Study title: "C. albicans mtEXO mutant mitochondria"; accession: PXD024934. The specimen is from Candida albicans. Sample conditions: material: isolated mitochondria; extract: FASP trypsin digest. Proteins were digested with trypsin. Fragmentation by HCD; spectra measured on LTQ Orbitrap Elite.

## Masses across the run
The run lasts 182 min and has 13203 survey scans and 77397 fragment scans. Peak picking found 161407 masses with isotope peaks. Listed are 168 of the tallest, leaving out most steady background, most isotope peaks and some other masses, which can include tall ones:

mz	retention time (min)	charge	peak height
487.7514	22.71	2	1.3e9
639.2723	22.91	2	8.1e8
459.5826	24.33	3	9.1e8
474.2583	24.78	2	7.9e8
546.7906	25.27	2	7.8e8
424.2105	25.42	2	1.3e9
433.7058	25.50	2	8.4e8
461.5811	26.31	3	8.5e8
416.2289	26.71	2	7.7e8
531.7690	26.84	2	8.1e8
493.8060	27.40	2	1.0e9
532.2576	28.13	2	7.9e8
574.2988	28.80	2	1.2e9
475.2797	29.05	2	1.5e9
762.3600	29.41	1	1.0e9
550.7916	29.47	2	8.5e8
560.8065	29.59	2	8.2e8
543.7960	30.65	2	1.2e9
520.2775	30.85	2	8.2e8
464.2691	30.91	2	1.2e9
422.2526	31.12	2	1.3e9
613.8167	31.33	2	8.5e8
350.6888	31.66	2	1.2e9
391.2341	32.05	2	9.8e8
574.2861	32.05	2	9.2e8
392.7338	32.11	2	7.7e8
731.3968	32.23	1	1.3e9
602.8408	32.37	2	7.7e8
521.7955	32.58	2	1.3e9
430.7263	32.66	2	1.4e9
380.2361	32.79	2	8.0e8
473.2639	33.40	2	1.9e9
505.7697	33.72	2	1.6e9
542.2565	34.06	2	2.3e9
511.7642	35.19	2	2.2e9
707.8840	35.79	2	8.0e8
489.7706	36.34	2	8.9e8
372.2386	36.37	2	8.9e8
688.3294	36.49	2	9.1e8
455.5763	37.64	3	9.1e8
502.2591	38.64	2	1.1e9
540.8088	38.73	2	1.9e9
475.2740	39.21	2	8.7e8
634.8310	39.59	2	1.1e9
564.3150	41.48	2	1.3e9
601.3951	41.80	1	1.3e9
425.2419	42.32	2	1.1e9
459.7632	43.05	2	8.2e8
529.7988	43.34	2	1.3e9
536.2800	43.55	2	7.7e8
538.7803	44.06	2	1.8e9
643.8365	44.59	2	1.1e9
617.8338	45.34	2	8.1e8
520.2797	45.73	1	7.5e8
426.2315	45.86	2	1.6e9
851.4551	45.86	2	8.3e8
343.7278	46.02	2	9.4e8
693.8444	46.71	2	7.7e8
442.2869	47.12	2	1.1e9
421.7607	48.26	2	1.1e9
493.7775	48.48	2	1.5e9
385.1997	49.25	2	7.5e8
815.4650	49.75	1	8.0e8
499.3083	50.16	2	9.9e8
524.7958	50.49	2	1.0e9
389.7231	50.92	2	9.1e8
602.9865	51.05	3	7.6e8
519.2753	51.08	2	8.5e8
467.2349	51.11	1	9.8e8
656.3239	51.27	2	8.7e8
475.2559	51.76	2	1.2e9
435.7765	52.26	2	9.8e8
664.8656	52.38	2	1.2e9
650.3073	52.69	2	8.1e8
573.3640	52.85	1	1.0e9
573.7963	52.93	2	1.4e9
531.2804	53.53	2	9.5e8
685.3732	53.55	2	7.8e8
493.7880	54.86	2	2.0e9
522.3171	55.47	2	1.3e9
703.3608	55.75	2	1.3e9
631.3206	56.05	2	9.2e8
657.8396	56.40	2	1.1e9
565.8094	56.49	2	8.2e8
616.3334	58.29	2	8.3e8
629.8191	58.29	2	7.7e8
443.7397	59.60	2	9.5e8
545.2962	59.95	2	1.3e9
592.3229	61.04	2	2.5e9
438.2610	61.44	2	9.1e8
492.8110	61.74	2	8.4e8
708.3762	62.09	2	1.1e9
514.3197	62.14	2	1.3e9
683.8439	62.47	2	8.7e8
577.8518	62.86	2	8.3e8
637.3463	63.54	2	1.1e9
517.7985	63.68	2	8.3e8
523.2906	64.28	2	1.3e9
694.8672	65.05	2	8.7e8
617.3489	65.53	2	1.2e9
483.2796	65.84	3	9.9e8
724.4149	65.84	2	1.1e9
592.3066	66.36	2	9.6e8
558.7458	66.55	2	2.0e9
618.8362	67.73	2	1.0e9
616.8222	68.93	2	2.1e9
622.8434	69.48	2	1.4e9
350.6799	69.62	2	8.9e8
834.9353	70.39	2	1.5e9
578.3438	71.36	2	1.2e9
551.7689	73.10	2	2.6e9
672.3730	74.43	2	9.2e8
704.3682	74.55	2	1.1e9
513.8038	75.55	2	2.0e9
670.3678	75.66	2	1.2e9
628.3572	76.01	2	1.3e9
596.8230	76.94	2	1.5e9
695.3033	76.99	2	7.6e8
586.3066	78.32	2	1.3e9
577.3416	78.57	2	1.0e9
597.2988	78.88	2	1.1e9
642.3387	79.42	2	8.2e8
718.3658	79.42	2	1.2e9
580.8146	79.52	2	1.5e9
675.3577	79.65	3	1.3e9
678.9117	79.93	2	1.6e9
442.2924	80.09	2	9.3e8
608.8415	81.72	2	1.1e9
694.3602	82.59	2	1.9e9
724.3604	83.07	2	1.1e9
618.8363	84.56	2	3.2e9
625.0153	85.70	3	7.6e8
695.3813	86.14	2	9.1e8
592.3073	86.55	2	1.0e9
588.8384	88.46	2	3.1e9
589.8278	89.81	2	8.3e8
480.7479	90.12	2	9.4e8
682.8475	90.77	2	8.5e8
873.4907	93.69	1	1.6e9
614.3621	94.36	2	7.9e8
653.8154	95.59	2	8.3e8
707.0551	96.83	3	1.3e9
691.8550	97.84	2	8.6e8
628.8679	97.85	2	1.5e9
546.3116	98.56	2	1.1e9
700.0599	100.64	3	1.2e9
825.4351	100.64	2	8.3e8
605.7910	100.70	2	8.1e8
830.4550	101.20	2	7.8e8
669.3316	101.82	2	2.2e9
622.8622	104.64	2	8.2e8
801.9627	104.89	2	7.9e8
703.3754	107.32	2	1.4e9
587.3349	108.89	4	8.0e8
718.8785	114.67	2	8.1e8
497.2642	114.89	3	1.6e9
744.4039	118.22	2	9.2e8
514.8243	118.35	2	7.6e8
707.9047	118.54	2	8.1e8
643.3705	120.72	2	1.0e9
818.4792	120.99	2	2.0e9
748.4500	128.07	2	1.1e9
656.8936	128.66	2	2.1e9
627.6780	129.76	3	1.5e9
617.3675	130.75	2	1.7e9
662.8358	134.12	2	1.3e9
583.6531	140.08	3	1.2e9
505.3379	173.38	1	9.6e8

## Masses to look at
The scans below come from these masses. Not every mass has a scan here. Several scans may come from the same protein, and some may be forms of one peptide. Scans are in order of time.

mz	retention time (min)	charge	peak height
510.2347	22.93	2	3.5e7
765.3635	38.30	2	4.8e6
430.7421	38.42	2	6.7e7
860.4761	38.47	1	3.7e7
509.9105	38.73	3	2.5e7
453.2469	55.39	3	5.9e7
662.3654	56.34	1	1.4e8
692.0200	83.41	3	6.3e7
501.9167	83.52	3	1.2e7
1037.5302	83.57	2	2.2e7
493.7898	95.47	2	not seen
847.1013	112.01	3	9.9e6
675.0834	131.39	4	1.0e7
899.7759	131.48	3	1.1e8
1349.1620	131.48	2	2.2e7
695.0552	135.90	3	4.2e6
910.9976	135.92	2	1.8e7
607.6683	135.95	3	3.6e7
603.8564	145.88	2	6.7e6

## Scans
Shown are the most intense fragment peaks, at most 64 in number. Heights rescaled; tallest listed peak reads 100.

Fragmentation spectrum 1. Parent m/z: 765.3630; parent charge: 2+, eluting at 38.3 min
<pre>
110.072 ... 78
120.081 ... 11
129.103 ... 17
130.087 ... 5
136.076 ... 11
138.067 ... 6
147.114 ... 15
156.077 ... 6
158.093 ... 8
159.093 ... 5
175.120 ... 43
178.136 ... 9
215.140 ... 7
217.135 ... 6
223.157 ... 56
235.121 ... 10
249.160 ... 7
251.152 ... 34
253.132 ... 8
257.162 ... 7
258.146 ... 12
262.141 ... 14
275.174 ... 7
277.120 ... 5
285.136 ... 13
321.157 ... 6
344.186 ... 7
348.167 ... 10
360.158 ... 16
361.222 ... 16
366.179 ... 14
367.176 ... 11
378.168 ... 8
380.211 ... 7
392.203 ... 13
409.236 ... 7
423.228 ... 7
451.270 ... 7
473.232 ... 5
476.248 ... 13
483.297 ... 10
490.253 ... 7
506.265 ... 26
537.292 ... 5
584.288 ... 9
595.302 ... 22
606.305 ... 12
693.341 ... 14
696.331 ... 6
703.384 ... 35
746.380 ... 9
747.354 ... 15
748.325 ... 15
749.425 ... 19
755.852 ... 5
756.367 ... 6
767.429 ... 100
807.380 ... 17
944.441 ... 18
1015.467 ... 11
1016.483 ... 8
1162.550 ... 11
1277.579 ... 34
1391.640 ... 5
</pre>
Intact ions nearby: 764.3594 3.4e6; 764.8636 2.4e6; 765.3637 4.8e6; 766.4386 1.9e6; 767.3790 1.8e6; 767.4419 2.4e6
ID: HIDFAHNSPYGGGR picked at isotope +2
Conf.: 99%
Could also be: none close
From: Small ribosomal subunit protein uS4 (RPS9B, A0A1D8PGY8)
Annotation: 175.120 [y1+], 606.305 [y6+], 693.341 [y7+], 807.380 [y8+], 944.441 [y9+], 1015.467 [y10+], 1162.550 [y11+], 1277.579 [y12+], 251.152 [b2+], 366.179 [b3+], 584.288 [b5+], 158.093 [y1-NH3+], 348.167 [b3-H2O+], 223.157 [a2+], 755.852 [precursor-NH3++], 110.072 [imm H], 120.081 [imm F], 136.076 [imm Y]

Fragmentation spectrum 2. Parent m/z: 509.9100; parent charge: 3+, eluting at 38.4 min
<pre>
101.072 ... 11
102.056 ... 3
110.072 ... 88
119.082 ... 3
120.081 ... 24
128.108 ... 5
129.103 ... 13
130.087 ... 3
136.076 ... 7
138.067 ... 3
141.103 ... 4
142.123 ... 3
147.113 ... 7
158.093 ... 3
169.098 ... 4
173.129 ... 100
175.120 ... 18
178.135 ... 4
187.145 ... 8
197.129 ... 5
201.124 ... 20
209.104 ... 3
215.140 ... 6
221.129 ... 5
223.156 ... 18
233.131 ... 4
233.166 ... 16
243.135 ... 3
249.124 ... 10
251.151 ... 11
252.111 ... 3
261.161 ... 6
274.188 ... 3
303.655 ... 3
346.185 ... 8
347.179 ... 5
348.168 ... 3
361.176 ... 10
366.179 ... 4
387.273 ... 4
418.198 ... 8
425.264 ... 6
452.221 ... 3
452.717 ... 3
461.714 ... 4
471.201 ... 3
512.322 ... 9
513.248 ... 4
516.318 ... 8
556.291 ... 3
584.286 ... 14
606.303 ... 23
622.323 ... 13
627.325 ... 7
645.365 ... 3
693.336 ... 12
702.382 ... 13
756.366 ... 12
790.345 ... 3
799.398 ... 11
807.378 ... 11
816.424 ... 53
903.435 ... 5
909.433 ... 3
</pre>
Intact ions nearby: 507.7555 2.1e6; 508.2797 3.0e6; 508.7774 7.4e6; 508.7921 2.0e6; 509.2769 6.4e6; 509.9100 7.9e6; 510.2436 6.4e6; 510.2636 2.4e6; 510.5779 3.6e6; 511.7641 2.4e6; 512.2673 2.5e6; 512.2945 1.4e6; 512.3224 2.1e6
ID: HIDFAHNSPYGGGR
Conf.: 99%
Could also be: none close
From: Small ribosomal subunit protein uS4 (RPS9B, A0A1D8PGY8)
Annotation: 175.120 [y1+], 346.185 [y4+], 606.303 [y6+], 303.655 [y6++], 693.336 [y7+], 807.378 [y8+], 251.151 [b2+], 366.179 [b3+], 513.248 [b4+], 584.286 [b5+], 361.176 [b6++], 418.198 [b7++], 461.714 [b8++], 158.093 [y1-NH3+], 790.345 [y8-NH3+], 348.168 [b3-H2O+], 223.156 [a2+], 556.291 [a5+], 471.201 [int DFAH], 110.072 [imm H], 120.081 [imm F], 136.076 [imm Y]
Another precursor seems to contribute: LFESDHIR [z=2] - 261.161 [b2+], 425.264 [y3+], 627.325 [y5+], 756.366 [y6+], 903.435 [y7+]

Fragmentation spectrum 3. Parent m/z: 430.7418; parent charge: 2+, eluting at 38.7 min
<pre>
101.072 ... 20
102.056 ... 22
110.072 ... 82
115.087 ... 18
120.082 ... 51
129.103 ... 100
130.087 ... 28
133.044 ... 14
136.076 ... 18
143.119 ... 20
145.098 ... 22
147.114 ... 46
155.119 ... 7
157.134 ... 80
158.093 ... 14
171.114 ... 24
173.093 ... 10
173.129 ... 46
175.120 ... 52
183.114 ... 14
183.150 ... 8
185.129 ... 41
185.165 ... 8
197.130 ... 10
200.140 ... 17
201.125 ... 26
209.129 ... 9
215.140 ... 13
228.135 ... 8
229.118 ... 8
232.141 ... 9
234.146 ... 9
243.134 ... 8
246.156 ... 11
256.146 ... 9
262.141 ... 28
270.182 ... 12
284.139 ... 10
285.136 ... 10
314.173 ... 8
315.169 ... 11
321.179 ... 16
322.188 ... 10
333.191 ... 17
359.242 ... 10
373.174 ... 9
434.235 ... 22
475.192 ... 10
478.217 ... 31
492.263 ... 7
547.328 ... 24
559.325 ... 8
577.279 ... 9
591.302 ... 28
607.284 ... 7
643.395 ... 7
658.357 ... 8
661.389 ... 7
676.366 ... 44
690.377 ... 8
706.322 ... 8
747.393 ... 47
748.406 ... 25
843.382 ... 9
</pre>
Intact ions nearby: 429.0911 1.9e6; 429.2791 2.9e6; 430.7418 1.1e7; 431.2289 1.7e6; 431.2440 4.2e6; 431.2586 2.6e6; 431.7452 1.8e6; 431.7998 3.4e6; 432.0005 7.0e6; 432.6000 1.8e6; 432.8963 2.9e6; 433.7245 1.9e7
ID: IGVLSEDK
Conf.: 99%
Could also be: none close
From: Small ribosomal subunit protein uS4 (RPS9B, A0A1D8PGY8)
Annotation: 147.114 [y1+], 262.141 [y2+], 478.217 [y4+], 591.302 [y5+], 690.377 [y6+], 747.393 [y7+], 171.114 [b2+], 270.182 [b3+], 129.103 [y1-H2O+], 130.087 [y1-NH3+], 373.174 [y3-H2O+], 143.119 [a2+], 102.056 [imm E]

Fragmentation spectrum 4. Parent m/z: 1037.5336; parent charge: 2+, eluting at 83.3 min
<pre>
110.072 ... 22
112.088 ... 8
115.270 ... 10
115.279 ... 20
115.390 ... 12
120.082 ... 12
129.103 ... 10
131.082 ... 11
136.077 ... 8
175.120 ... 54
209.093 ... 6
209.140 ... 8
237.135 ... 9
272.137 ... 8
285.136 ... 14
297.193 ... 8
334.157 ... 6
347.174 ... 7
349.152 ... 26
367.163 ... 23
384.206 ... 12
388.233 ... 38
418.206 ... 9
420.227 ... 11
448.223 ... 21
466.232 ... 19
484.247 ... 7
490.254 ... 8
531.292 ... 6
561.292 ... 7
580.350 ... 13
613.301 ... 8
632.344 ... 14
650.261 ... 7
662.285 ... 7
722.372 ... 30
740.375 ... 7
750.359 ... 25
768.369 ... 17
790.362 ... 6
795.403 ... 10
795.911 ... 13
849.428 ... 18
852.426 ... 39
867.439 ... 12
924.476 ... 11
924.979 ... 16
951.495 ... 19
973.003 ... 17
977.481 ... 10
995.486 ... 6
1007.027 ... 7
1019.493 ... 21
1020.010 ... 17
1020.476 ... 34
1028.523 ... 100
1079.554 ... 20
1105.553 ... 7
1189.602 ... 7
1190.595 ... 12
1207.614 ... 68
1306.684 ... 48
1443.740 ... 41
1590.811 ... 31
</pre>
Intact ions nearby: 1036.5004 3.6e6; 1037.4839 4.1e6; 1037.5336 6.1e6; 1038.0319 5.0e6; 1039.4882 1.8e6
ID: EPGTVFHVQQVGYTLNER
Conf.: 90%
Could also be: none close
From: GrpE protein homolog (MGE1, Q5A9E1)
Annotation: 175.120 [y1+], 418.206 [y3+], 531.292 [y4+], 632.344 [y5+], 795.403 [y6+], 852.426 [y7+], 951.495 [y8+], 1079.554 [y9+], 1207.614 [y10+], 1306.684 [y11+], 1443.740 [y12+], 722.372 [y12++], 1590.811 [y13+], 795.911 [y13++], 924.476 [y16++], 973.003 [y17++], 484.247 [b5+], 768.369 [b7+], 867.439 [b8+], 1189.602 [y10-H2O+], 1190.595 [y10-NH3+], 209.093 [b2-H2O+], 367.163 [b4-H2O+], 466.232 [b5-H2O+], 613.301 [b6-H2O+], 750.359 [b7-H2O+], 849.428 [b8-H2O+], 977.481 [b9-H2O+], 1105.553 [b10-H2O+], 740.375 [a7+], 1028.523 [precursor-H2O++], 209.140 [int HV-CO], 237.135 [int HV], 285.136 [int FH], 384.206 [int VFH], 448.223 [int QVGY], 110.072 [imm H], 112.088 [imm R-NH3], 120.082 [imm F], 136.077 [imm Y], 924.979 [y16++ 13C]

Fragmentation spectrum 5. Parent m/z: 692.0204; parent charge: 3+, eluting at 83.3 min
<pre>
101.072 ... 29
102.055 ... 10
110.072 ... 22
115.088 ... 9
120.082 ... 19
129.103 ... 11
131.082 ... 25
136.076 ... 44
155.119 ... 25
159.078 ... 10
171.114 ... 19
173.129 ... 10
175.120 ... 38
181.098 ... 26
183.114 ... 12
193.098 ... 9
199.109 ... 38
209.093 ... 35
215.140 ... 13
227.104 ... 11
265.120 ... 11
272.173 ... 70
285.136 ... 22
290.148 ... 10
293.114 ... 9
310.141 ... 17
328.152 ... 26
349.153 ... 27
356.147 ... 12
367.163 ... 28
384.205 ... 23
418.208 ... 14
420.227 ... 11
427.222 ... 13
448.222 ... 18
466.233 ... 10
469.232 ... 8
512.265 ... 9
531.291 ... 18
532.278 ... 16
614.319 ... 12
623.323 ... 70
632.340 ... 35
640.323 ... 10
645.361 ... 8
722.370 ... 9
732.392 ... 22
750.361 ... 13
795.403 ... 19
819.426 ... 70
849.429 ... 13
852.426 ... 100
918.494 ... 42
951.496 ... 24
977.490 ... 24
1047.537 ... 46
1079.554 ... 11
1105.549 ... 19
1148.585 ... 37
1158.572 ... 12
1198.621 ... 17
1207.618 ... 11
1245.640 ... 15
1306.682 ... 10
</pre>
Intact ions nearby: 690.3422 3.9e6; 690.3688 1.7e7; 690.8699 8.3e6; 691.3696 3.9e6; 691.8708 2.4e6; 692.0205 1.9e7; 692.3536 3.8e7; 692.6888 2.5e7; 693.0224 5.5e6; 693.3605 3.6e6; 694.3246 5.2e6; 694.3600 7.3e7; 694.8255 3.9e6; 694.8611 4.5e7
The same neutral mass as scan 4, in a different charge state and at about the same time. Shared peaks include scan 4's y5+, y6+, y7+, y8+, y9+, y10+, y11+ and y12++.
ID: EPGTVFHVQQVGYTLNER
Conf.: 98%
Could also be: none close
From: GrpE protein homolog (MGE1, Q5A9E1)
Annotation: 175.120 [y1+], 418.208 [y3+], 531.291 [y4+], 632.340 [y5+], 795.403 [y6+], 852.426 [y7+], 951.496 [y8+], 1079.554 [y9+], 1207.618 [y10+], 1306.682 [y11+], 722.370 [y12++], 227.104 [b2+], 640.323 [b12++], 209.093 [b2-H2O+], 367.163 [b4-H2O+], 466.233 [b5-H2O+], 750.361 [b7-H2O+], 849.429 [b8-H2O+], 977.490 [b9-H2O+], 1105.549 [b10-H2O+], 102.055 [a1+], 199.109 [a2+], 131.082 [int GT-CO], 159.078 [int GT], 215.140 [int TL], 265.120 [int YT], 285.136 [int FH], 384.205 [int VFH], 448.222 [int QVGY], 512.265 [int FHVQ], 101.072 [imm Q], 110.072 [imm H], 120.082 [imm F], 136.076 [imm Y]

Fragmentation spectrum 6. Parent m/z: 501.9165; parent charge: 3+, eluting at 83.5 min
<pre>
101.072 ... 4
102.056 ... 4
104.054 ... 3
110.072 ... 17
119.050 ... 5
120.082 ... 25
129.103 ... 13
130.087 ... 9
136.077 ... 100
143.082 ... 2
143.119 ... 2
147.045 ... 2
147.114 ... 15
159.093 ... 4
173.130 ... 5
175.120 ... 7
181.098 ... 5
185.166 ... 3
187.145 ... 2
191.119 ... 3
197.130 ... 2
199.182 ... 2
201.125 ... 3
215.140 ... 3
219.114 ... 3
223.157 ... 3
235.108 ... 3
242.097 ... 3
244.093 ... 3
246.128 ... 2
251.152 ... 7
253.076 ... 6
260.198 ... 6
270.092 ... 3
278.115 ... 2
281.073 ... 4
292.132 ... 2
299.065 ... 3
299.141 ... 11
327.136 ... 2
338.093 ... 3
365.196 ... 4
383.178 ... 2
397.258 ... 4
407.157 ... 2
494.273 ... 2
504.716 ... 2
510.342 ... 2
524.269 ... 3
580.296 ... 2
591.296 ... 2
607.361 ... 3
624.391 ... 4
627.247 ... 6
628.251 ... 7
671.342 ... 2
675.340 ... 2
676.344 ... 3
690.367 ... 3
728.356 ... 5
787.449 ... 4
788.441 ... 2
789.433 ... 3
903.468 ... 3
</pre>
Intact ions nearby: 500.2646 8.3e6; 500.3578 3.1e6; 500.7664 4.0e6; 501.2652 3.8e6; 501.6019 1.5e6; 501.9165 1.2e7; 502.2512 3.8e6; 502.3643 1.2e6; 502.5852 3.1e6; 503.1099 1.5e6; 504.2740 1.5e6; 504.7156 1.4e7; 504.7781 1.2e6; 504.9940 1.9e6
ID: YYQDFYNLHIK
Conf.: 99%
Could also be: none close
From: Uncharacterized protein (CAALFM_C106320WA, A0A1D8PDU5)
Annotation: 147.114 [y1+], 260.198 [y2+], 397.258 [y3+], 510.342 [y4+], 624.391 [y5+], 787.449 [y6+], 327.136 [b2+], 129.103 [y1-H2O+], 130.087 [y1-NH3+], 607.361 [y5-NH3+], 299.141 [a2+], 223.157 [int LH-CO], 244.093 [int QD], 251.152 [int LH], 278.115 [int YN], 292.132 [int YQ], 365.196 [int NLH], 407.157 [int YQD], 101.072 [imm Q], 110.072 [imm H], 120.082 [imm F], 136.077 [imm Y]

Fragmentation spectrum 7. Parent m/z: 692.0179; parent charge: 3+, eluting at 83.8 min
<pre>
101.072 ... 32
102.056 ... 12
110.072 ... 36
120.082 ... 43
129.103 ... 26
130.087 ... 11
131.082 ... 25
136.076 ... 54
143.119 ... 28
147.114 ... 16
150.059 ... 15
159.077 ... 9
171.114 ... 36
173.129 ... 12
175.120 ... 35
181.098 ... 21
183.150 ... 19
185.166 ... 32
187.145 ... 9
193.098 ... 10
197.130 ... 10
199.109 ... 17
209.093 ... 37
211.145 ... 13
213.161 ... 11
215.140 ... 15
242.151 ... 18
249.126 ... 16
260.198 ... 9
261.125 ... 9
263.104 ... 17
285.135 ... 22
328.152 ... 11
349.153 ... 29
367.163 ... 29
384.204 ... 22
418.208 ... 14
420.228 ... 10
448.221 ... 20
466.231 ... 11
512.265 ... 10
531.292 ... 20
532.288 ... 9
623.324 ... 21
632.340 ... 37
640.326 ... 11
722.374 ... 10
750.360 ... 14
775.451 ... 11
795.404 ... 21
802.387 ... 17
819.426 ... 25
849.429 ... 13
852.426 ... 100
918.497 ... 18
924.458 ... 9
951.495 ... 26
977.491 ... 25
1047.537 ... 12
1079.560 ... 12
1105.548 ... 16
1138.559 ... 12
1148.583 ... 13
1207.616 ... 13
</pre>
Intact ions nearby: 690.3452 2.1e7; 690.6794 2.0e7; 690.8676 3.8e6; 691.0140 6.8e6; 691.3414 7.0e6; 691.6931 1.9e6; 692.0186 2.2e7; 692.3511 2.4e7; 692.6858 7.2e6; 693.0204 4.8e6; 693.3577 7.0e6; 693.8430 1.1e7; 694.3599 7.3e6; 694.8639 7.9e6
Same precursor as scan 5. Shared peaks include that scan's y4+, y5+, y6+, y7+, y8+, y9+, y10+ and y12++.
ID: EPGTVFHVQQVGYTLNER
Conf.: 99%
Could also be: none close
From: GrpE protein homolog (MGE1, Q5A9E1)
Annotation: 175.120 [y1+], 418.208 [y3+], 531.292 [y4+], 632.340 [y5+], 795.404 [y6+], 852.426 [y7+], 951.495 [y8+], 1079.560 [y9+], 1207.616 [y10+], 722.374 [y12++], 640.326 [b12++], 209.093 [b2-H2O+], 367.163 [b4-H2O+], 466.231 [b5-H2O+], 750.360 [b7-H2O+], 849.429 [b8-H2O+], 977.491 [b9-H2O+], 1105.548 [b10-H2O+], 102.056 [a1+], 199.109 [a2+], 131.082 [int GT-CO], 159.077 [int GT], 187.145 [int TL-CO], 197.130 [int TL-H2O], 215.140 [int TL], 285.135 [int FH], 384.204 [int VFH], 448.221 [int QVGY], 512.265 [int FHVQ], 101.072 [imm Q], 110.072 [imm H], 120.082 [imm F], 136.076 [imm Y]

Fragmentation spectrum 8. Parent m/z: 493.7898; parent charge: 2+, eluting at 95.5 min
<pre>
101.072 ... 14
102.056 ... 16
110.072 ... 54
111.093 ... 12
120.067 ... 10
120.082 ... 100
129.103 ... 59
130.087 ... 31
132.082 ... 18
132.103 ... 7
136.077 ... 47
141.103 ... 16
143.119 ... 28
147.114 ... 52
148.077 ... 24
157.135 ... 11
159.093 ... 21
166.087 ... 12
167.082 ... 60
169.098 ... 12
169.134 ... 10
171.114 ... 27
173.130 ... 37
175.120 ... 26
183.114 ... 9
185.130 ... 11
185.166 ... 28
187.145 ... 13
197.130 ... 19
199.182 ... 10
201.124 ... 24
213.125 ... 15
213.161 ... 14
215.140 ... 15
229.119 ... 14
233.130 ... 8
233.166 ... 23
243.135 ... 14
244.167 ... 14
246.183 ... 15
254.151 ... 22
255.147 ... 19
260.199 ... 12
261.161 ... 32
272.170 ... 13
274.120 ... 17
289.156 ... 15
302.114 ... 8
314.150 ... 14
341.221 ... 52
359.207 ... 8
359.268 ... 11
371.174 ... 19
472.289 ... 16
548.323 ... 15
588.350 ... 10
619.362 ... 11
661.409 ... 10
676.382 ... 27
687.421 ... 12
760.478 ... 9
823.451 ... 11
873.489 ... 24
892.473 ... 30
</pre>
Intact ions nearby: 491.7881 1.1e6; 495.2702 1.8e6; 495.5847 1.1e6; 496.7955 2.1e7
ID: LGN[Deamidated]GWVLVK
Conf.: 80%
Could also be: none close
From: Uncharacterized protein (CAALFM_C106320WA, A0A1D8PDU5), if the peptide is right
Annotation: 147.114 [y1+], 246.183 [y2+], 359.268 [y3+], 873.489 [y8+], 171.114 [b2+], 129.103 [y1-H2O+], 130.087 [y1-NH3+], 143.119 [a2+], 159.093 [imm W]

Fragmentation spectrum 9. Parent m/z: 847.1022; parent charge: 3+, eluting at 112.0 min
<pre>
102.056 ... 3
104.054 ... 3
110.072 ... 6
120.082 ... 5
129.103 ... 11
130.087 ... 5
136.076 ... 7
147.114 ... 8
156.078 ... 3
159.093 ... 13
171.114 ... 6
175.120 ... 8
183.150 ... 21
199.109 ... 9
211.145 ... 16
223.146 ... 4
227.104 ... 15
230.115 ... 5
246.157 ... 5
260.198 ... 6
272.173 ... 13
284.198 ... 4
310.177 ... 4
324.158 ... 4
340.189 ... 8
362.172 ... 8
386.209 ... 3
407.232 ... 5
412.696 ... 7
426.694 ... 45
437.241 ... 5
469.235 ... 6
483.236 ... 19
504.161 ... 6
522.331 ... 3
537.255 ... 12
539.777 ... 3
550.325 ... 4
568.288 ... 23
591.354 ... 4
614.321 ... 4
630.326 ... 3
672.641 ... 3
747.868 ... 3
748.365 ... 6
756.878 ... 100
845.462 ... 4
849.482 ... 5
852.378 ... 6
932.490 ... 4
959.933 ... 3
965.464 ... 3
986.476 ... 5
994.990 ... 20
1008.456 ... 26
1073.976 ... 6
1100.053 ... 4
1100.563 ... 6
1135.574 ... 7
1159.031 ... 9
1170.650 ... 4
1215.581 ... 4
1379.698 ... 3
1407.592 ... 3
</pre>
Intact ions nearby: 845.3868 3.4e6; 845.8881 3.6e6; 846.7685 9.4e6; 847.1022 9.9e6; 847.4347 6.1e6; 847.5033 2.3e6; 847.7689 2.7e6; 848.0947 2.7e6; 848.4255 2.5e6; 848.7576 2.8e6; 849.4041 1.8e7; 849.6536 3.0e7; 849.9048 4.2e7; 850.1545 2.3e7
ID: LPEPIPTQNNDDENKEISMLLK picked at isotope +1
Conf.: 90%
Could also be: none close
From: Uncharacterized protein (CAALFM_C106320WA, A0A1D8PDU5)
Annotation: 147.114 [y1+], 260.198 [y2+], 591.354 [y5+], 994.990 [y17++], 1100.053 [y19++], 211.145 [b2+], 340.189 [b3+], 437.241 [b4+], 550.325 [b5+], 129.103 [y1-H2O+], 130.087 [y1-NH3+], 986.476 [y17-NH3++], 965.464 [b17-H2O++], 183.150 [a2+], 522.331 [a5+], 102.056 [imm E], 104.054 [imm M], 1100.563 [y19++ 13C]

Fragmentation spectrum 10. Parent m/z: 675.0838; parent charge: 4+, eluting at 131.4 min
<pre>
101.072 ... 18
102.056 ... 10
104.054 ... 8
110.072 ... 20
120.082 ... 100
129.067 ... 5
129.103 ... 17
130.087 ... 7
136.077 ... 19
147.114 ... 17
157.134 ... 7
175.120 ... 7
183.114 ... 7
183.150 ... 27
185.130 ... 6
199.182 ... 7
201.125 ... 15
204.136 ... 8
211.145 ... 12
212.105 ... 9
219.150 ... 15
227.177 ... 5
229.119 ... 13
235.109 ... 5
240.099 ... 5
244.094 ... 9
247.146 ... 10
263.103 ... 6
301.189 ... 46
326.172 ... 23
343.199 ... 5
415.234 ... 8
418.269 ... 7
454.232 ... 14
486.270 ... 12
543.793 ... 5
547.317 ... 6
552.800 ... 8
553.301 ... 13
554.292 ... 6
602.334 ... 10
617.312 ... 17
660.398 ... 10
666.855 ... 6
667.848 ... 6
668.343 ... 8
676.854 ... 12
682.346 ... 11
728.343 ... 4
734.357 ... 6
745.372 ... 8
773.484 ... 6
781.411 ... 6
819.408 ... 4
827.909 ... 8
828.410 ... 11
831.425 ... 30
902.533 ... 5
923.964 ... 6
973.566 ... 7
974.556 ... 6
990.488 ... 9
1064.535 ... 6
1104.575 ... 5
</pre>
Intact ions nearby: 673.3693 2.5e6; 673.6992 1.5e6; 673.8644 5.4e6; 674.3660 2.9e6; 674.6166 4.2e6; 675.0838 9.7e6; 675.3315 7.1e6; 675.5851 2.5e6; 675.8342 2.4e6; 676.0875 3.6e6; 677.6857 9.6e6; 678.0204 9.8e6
ID: IDPIDQVFDPNLHEATFQMANPGK
Conf.: 99%
Could also be: none close
From: GrpE protein homolog (MGE1, Q5A9E1)
Annotation: 147.114 [y1+], 204.136 [y2+], 301.189 [y3+], 415.234 [y4+], 486.270 [y5+], 617.312 [y6+], 745.372 [y7+], 1064.535 [y10+], 827.909 [y15++], 229.119 [b2+], 326.172 [b3+], 554.292 [b5+], 682.346 [b6+], 781.411 [b7+], 129.103 [y1-H2O+], 130.087 [y1-NH3+], 728.343 [y7-NH3+], 201.125 [a2+], 183.150 [int PI-CO], 211.145 [int PI], 212.105 [int PN], 219.150 [int VF-CO], 235.109 [int FD-CO], 244.094 [int DQ], 247.146 [int VF], 263.103 [int FD], 454.232 [int PIDQ], 553.301 [int PIDQV], 101.072 [imm Q], 102.056 [imm E], 104.054 [imm M], 110.072 [imm H], 120.082 [imm F], 828.410 [y15++ 13C]
Another precursor seems to contribute: KPIHAEPPSFVEQSTAAEILETGIK [z=4] - 418.269 [y4+], 660.398 [y6+], 773.484 [y7+], 973.566 [y9+]

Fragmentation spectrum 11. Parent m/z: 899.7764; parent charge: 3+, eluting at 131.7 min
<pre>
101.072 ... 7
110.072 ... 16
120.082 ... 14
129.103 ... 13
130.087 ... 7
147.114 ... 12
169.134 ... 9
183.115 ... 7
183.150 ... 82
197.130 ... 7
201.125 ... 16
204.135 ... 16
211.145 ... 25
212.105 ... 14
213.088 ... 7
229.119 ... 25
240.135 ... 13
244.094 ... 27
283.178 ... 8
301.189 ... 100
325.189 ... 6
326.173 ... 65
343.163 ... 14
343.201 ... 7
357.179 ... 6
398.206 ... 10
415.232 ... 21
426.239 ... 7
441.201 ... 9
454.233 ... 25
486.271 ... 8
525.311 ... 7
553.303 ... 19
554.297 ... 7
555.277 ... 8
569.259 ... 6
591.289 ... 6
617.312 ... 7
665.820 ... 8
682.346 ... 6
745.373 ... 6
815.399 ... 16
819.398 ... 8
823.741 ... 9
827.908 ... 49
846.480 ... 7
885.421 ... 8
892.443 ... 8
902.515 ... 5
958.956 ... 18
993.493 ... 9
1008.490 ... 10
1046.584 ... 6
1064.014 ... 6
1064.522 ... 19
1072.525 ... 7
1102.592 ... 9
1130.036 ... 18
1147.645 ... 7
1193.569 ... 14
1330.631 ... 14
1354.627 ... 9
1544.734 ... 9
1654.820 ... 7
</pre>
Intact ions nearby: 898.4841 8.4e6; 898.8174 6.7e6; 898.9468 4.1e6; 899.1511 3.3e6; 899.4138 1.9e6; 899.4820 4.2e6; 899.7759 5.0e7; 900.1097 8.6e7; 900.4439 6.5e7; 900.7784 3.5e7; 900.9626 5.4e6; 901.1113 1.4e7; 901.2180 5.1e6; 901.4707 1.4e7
The same neutral mass as scan 10, in a different charge state and at about the same time. Shared peaks include that scan's y2+, y3+, y4+, y5+, y6+, y7+, y10+ and y15++.
ID: IDPIDQVFDPNLHEATFQMANPGK
Conf.: 99%
Could also be: none close
From: GrpE protein homolog (MGE1, Q5A9E1)
Annotation: 147.114 [y1+], 204.135 [y2+], 301.189 [y3+], 415.232 [y4+], 486.271 [y5+], 617.312 [y6+], 745.373 [y7+], 892.443 [y8+], 993.493 [y9+], 1064.522 [y10+], 1193.569 [y11+], 1330.631 [y12+], 665.820 [y12++], 1654.820 [y15+], 827.908 [y15++], 885.421 [y16++], 958.956 [y17++], 1008.490 [y18++], 1072.525 [y19++], 1130.036 [y20++], 823.741 [y22+++], 229.119 [b2+], 326.173 [b3+], 682.346 [b6+], 129.103 [y1-H2O+], 130.087 [y1-NH3+], 283.178 [y3-H2O+], 398.206 [y4-NH3+], 819.398 [y15-NH3++], 1064.014 [y19-NH3++], 201.125 [a2+], 183.150 [int PI-CO], 211.145 [int PI], 212.105 [int PN], 213.088 [int DP], 244.094 [int DQ], 325.189 [int PNL], 343.163 [int DQV], 357.179 [int IDQ], 441.201 [int DPID], 454.233 [int PIDQ], 553.303 [int PIDQV], 591.289 [int PNLHE], 101.072 [imm Q], 110.072 [imm H], 120.082 [imm F]

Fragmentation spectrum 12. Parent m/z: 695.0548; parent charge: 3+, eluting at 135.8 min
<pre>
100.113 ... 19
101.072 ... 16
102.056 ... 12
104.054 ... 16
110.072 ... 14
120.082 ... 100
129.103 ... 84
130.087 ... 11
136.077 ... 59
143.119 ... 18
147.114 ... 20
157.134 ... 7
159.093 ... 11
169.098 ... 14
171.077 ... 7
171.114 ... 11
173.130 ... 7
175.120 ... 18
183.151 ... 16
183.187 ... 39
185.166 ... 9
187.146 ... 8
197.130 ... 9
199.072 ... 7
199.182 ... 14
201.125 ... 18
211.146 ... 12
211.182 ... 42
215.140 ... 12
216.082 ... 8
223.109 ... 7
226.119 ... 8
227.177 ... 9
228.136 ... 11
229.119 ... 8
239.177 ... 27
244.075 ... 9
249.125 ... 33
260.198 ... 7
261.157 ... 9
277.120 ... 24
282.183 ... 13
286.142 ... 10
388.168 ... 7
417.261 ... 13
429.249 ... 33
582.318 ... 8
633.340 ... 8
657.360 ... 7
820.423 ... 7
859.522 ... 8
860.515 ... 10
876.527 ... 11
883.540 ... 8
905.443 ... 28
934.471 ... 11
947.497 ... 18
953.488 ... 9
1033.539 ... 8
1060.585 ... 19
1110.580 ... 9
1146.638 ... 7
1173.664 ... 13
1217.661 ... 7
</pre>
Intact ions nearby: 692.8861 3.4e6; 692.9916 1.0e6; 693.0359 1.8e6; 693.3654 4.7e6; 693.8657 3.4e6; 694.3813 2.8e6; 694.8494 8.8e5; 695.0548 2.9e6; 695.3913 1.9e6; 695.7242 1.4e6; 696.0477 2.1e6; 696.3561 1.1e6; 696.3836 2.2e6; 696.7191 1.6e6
ID: MKLDYVLALKPEDFLER picked at isotope +3
Conf.: 60%
Could also be: none close
From: Small ribosomal subunit protein uS4 (RPS9B, A0A1D8PGY8), if the peptide is right
Annotation: 175.120 [y1+], 905.443 [y7+], 1033.539 [y8+], 1217.661 [y10+], 657.360 [y11-NH3++], 102.056 [imm E], 104.054 [imm M], 120.082 [imm F], 136.077 [imm Y]

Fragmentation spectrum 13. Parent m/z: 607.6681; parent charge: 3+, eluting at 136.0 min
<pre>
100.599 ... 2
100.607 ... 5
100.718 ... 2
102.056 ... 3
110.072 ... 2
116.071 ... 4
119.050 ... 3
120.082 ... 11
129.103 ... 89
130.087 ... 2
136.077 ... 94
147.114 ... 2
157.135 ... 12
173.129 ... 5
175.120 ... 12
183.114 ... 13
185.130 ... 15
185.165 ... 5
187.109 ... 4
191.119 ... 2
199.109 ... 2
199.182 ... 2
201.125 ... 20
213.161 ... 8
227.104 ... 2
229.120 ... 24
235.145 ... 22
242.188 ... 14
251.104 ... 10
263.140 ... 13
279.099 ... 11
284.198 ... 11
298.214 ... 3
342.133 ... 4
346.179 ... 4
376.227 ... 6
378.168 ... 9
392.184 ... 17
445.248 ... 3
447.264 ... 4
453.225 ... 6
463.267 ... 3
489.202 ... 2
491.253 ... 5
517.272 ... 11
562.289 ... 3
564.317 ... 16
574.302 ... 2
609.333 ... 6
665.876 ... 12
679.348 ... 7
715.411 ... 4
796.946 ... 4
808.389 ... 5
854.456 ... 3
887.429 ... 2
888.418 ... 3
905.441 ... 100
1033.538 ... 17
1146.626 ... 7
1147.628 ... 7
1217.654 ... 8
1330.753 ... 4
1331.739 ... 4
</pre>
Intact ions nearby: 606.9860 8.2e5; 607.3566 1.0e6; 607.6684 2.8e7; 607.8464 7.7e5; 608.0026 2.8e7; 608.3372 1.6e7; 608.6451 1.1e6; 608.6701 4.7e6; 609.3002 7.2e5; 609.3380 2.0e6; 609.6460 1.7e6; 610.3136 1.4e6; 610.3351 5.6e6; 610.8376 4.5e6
ID: LDYVLALKPEDFLER
Conf.: 99%
Could also be: none close
From: Small ribosomal subunit protein uS4 (RPS9B, A0A1D8PGY8)
Annotation: 175.120 [y1+], 564.317 [y4+], 679.348 [y5+], 808.389 [y6+], 905.441 [y7+], 453.225 [y7++], 1033.538 [y8+], 517.272 [y8++], 1146.626 [y9+], 1217.654 [y10+], 609.333 [y10++], 1330.753 [y11+], 665.876 [y11++], 715.411 [y12++], 796.946 [y13++], 854.456 [y14++], 229.120 [b2+], 392.184 [b3+], 491.253 [b4+], 887.429 [y7-H2O+], 888.418 [y7-NH3+], 201.125 [a2+], 157.135 [int LA-CO], 185.130 [int LA], 185.165 [int VL-CO], 199.109 [int PE-CO], 213.161 [int VL], 227.104 [int PE], 235.145 [int YV-CO], 242.188 [int LK], 251.104 [int DY-CO], 263.140 [int YV], 279.099 [int DY], 284.198 [int VLA], 298.214 [int LAL], 342.133 [int PED], 376.227 [int YVL], 378.168 [int DYV], 447.264 [int YVLA], 489.202 [int PEDF], 102.056 [imm E], 120.082 [imm F], 136.077 [imm Y], 1147.628 [y9+ 13C]

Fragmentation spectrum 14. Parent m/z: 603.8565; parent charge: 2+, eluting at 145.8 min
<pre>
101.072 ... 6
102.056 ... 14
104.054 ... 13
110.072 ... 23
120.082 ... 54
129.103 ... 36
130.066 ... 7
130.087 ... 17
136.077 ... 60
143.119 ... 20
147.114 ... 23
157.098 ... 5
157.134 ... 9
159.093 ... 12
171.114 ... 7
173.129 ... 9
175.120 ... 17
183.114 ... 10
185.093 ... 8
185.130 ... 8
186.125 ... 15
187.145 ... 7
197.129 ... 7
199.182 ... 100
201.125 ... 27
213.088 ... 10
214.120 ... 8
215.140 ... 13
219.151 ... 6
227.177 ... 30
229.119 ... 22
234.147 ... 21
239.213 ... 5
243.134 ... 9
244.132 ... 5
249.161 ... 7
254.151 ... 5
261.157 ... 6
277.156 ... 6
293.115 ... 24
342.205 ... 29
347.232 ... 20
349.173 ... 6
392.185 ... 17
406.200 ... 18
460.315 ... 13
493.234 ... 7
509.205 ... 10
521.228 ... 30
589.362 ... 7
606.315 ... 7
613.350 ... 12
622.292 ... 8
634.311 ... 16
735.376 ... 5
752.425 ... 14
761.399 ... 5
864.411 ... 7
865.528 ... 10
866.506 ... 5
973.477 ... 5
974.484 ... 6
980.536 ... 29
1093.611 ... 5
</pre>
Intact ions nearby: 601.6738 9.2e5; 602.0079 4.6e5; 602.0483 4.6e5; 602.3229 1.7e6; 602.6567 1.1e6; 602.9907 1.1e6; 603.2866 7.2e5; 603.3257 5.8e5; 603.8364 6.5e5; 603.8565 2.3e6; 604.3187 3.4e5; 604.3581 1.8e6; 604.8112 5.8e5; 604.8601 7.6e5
ID: LLDLYEILSK
Conf.: 99%
Could also be: none close
From: Uncharacterized protein (CAALFM_C106320WA, A0A1D8PDU5)
Annotation: 147.114 [y1+], 234.147 [y2+], 347.232 [y3+], 460.315 [y4+], 589.362 [y5+], 752.425 [y6+], 980.536 [y8+], 1093.611 [y9+], 227.177 [b2+], 342.205 [b3+], 129.103 [y1-H2O+], 130.087 [y1-NH3+], 199.182 [a2+], 392.185 [int DLY], 406.200 [int LYE], 521.228 [int DLYE], 102.056 [imm E], 136.077 [imm Y]

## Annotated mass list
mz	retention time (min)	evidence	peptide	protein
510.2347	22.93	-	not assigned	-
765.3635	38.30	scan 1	HIDFAHNSPYGGGR picked at isotope +2	RPS9B
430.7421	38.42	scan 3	IGVLSEDK	RPS9B
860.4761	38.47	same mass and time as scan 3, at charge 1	IGVLSEDK	RPS9B
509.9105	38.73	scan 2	HIDFAHNSPYGGGR	RPS9B
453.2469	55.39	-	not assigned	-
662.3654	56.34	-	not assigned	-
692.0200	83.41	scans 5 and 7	EPGTVFHVQQVGYTLNER	MGE1
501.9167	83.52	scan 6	YYQDFYNLHIK	Uncharacterized protein (A0A1D8PDU5)
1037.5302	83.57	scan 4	EPGTVFHVQQVGYTLNER	MGE1
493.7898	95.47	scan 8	LGN[Deamidated]GWVLVK (uncertain)	Uncharacterized protein (A0A1D8PDU5), if the peptide is right
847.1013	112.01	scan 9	LPEPIPTQNNDDENKEISMLLK picked at isotope +1	Uncharacterized protein (A0A1D8PDU5)
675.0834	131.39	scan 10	IDPIDQVFDPNLHEATFQMANPGK	MGE1
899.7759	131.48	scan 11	IDPIDQVFDPNLHEATFQMANPGK	MGE1
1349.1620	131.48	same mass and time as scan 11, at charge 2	IDPIDQVFDPNLHEATFQMANPGK	MGE1
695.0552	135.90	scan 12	MKLDYVLALKPEDFLER picked at isotope +3 (uncertain)	RPS9B, if the peptide is right
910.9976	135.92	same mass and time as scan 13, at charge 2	LDYVLALKPEDFLER	RPS9B
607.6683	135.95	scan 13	LDYVLALKPEDFLER	RPS9B
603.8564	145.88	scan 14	LLDLYEILSK	Uncharacterized protein (A0A1D8PDU5)

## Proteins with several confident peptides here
- Scans 1, 2, 3 and 13: 3 peptides of Small ribosomal subunit protein uS4 (RPS9B, A0A1D8PGY8). These scans cover residues 83-90, 93-107 and 155-168 of its 189 residues. Scan 12 may belong here too.
- Scans 4, 5, 7, 10 and 11: 2 peptides of GrpE protein homolog (MGE1, Q5A9E1). These scans cover residues 185-226 of its 242 residues.
- Scans 6, 9 and 14: 3 peptides of Uncharacterized protein (CAALFM_C106320WA, A0A1D8PDU5). These scans cover residues 198-218 and 246-267 of its 798 residues. Scan 8 may belong here too.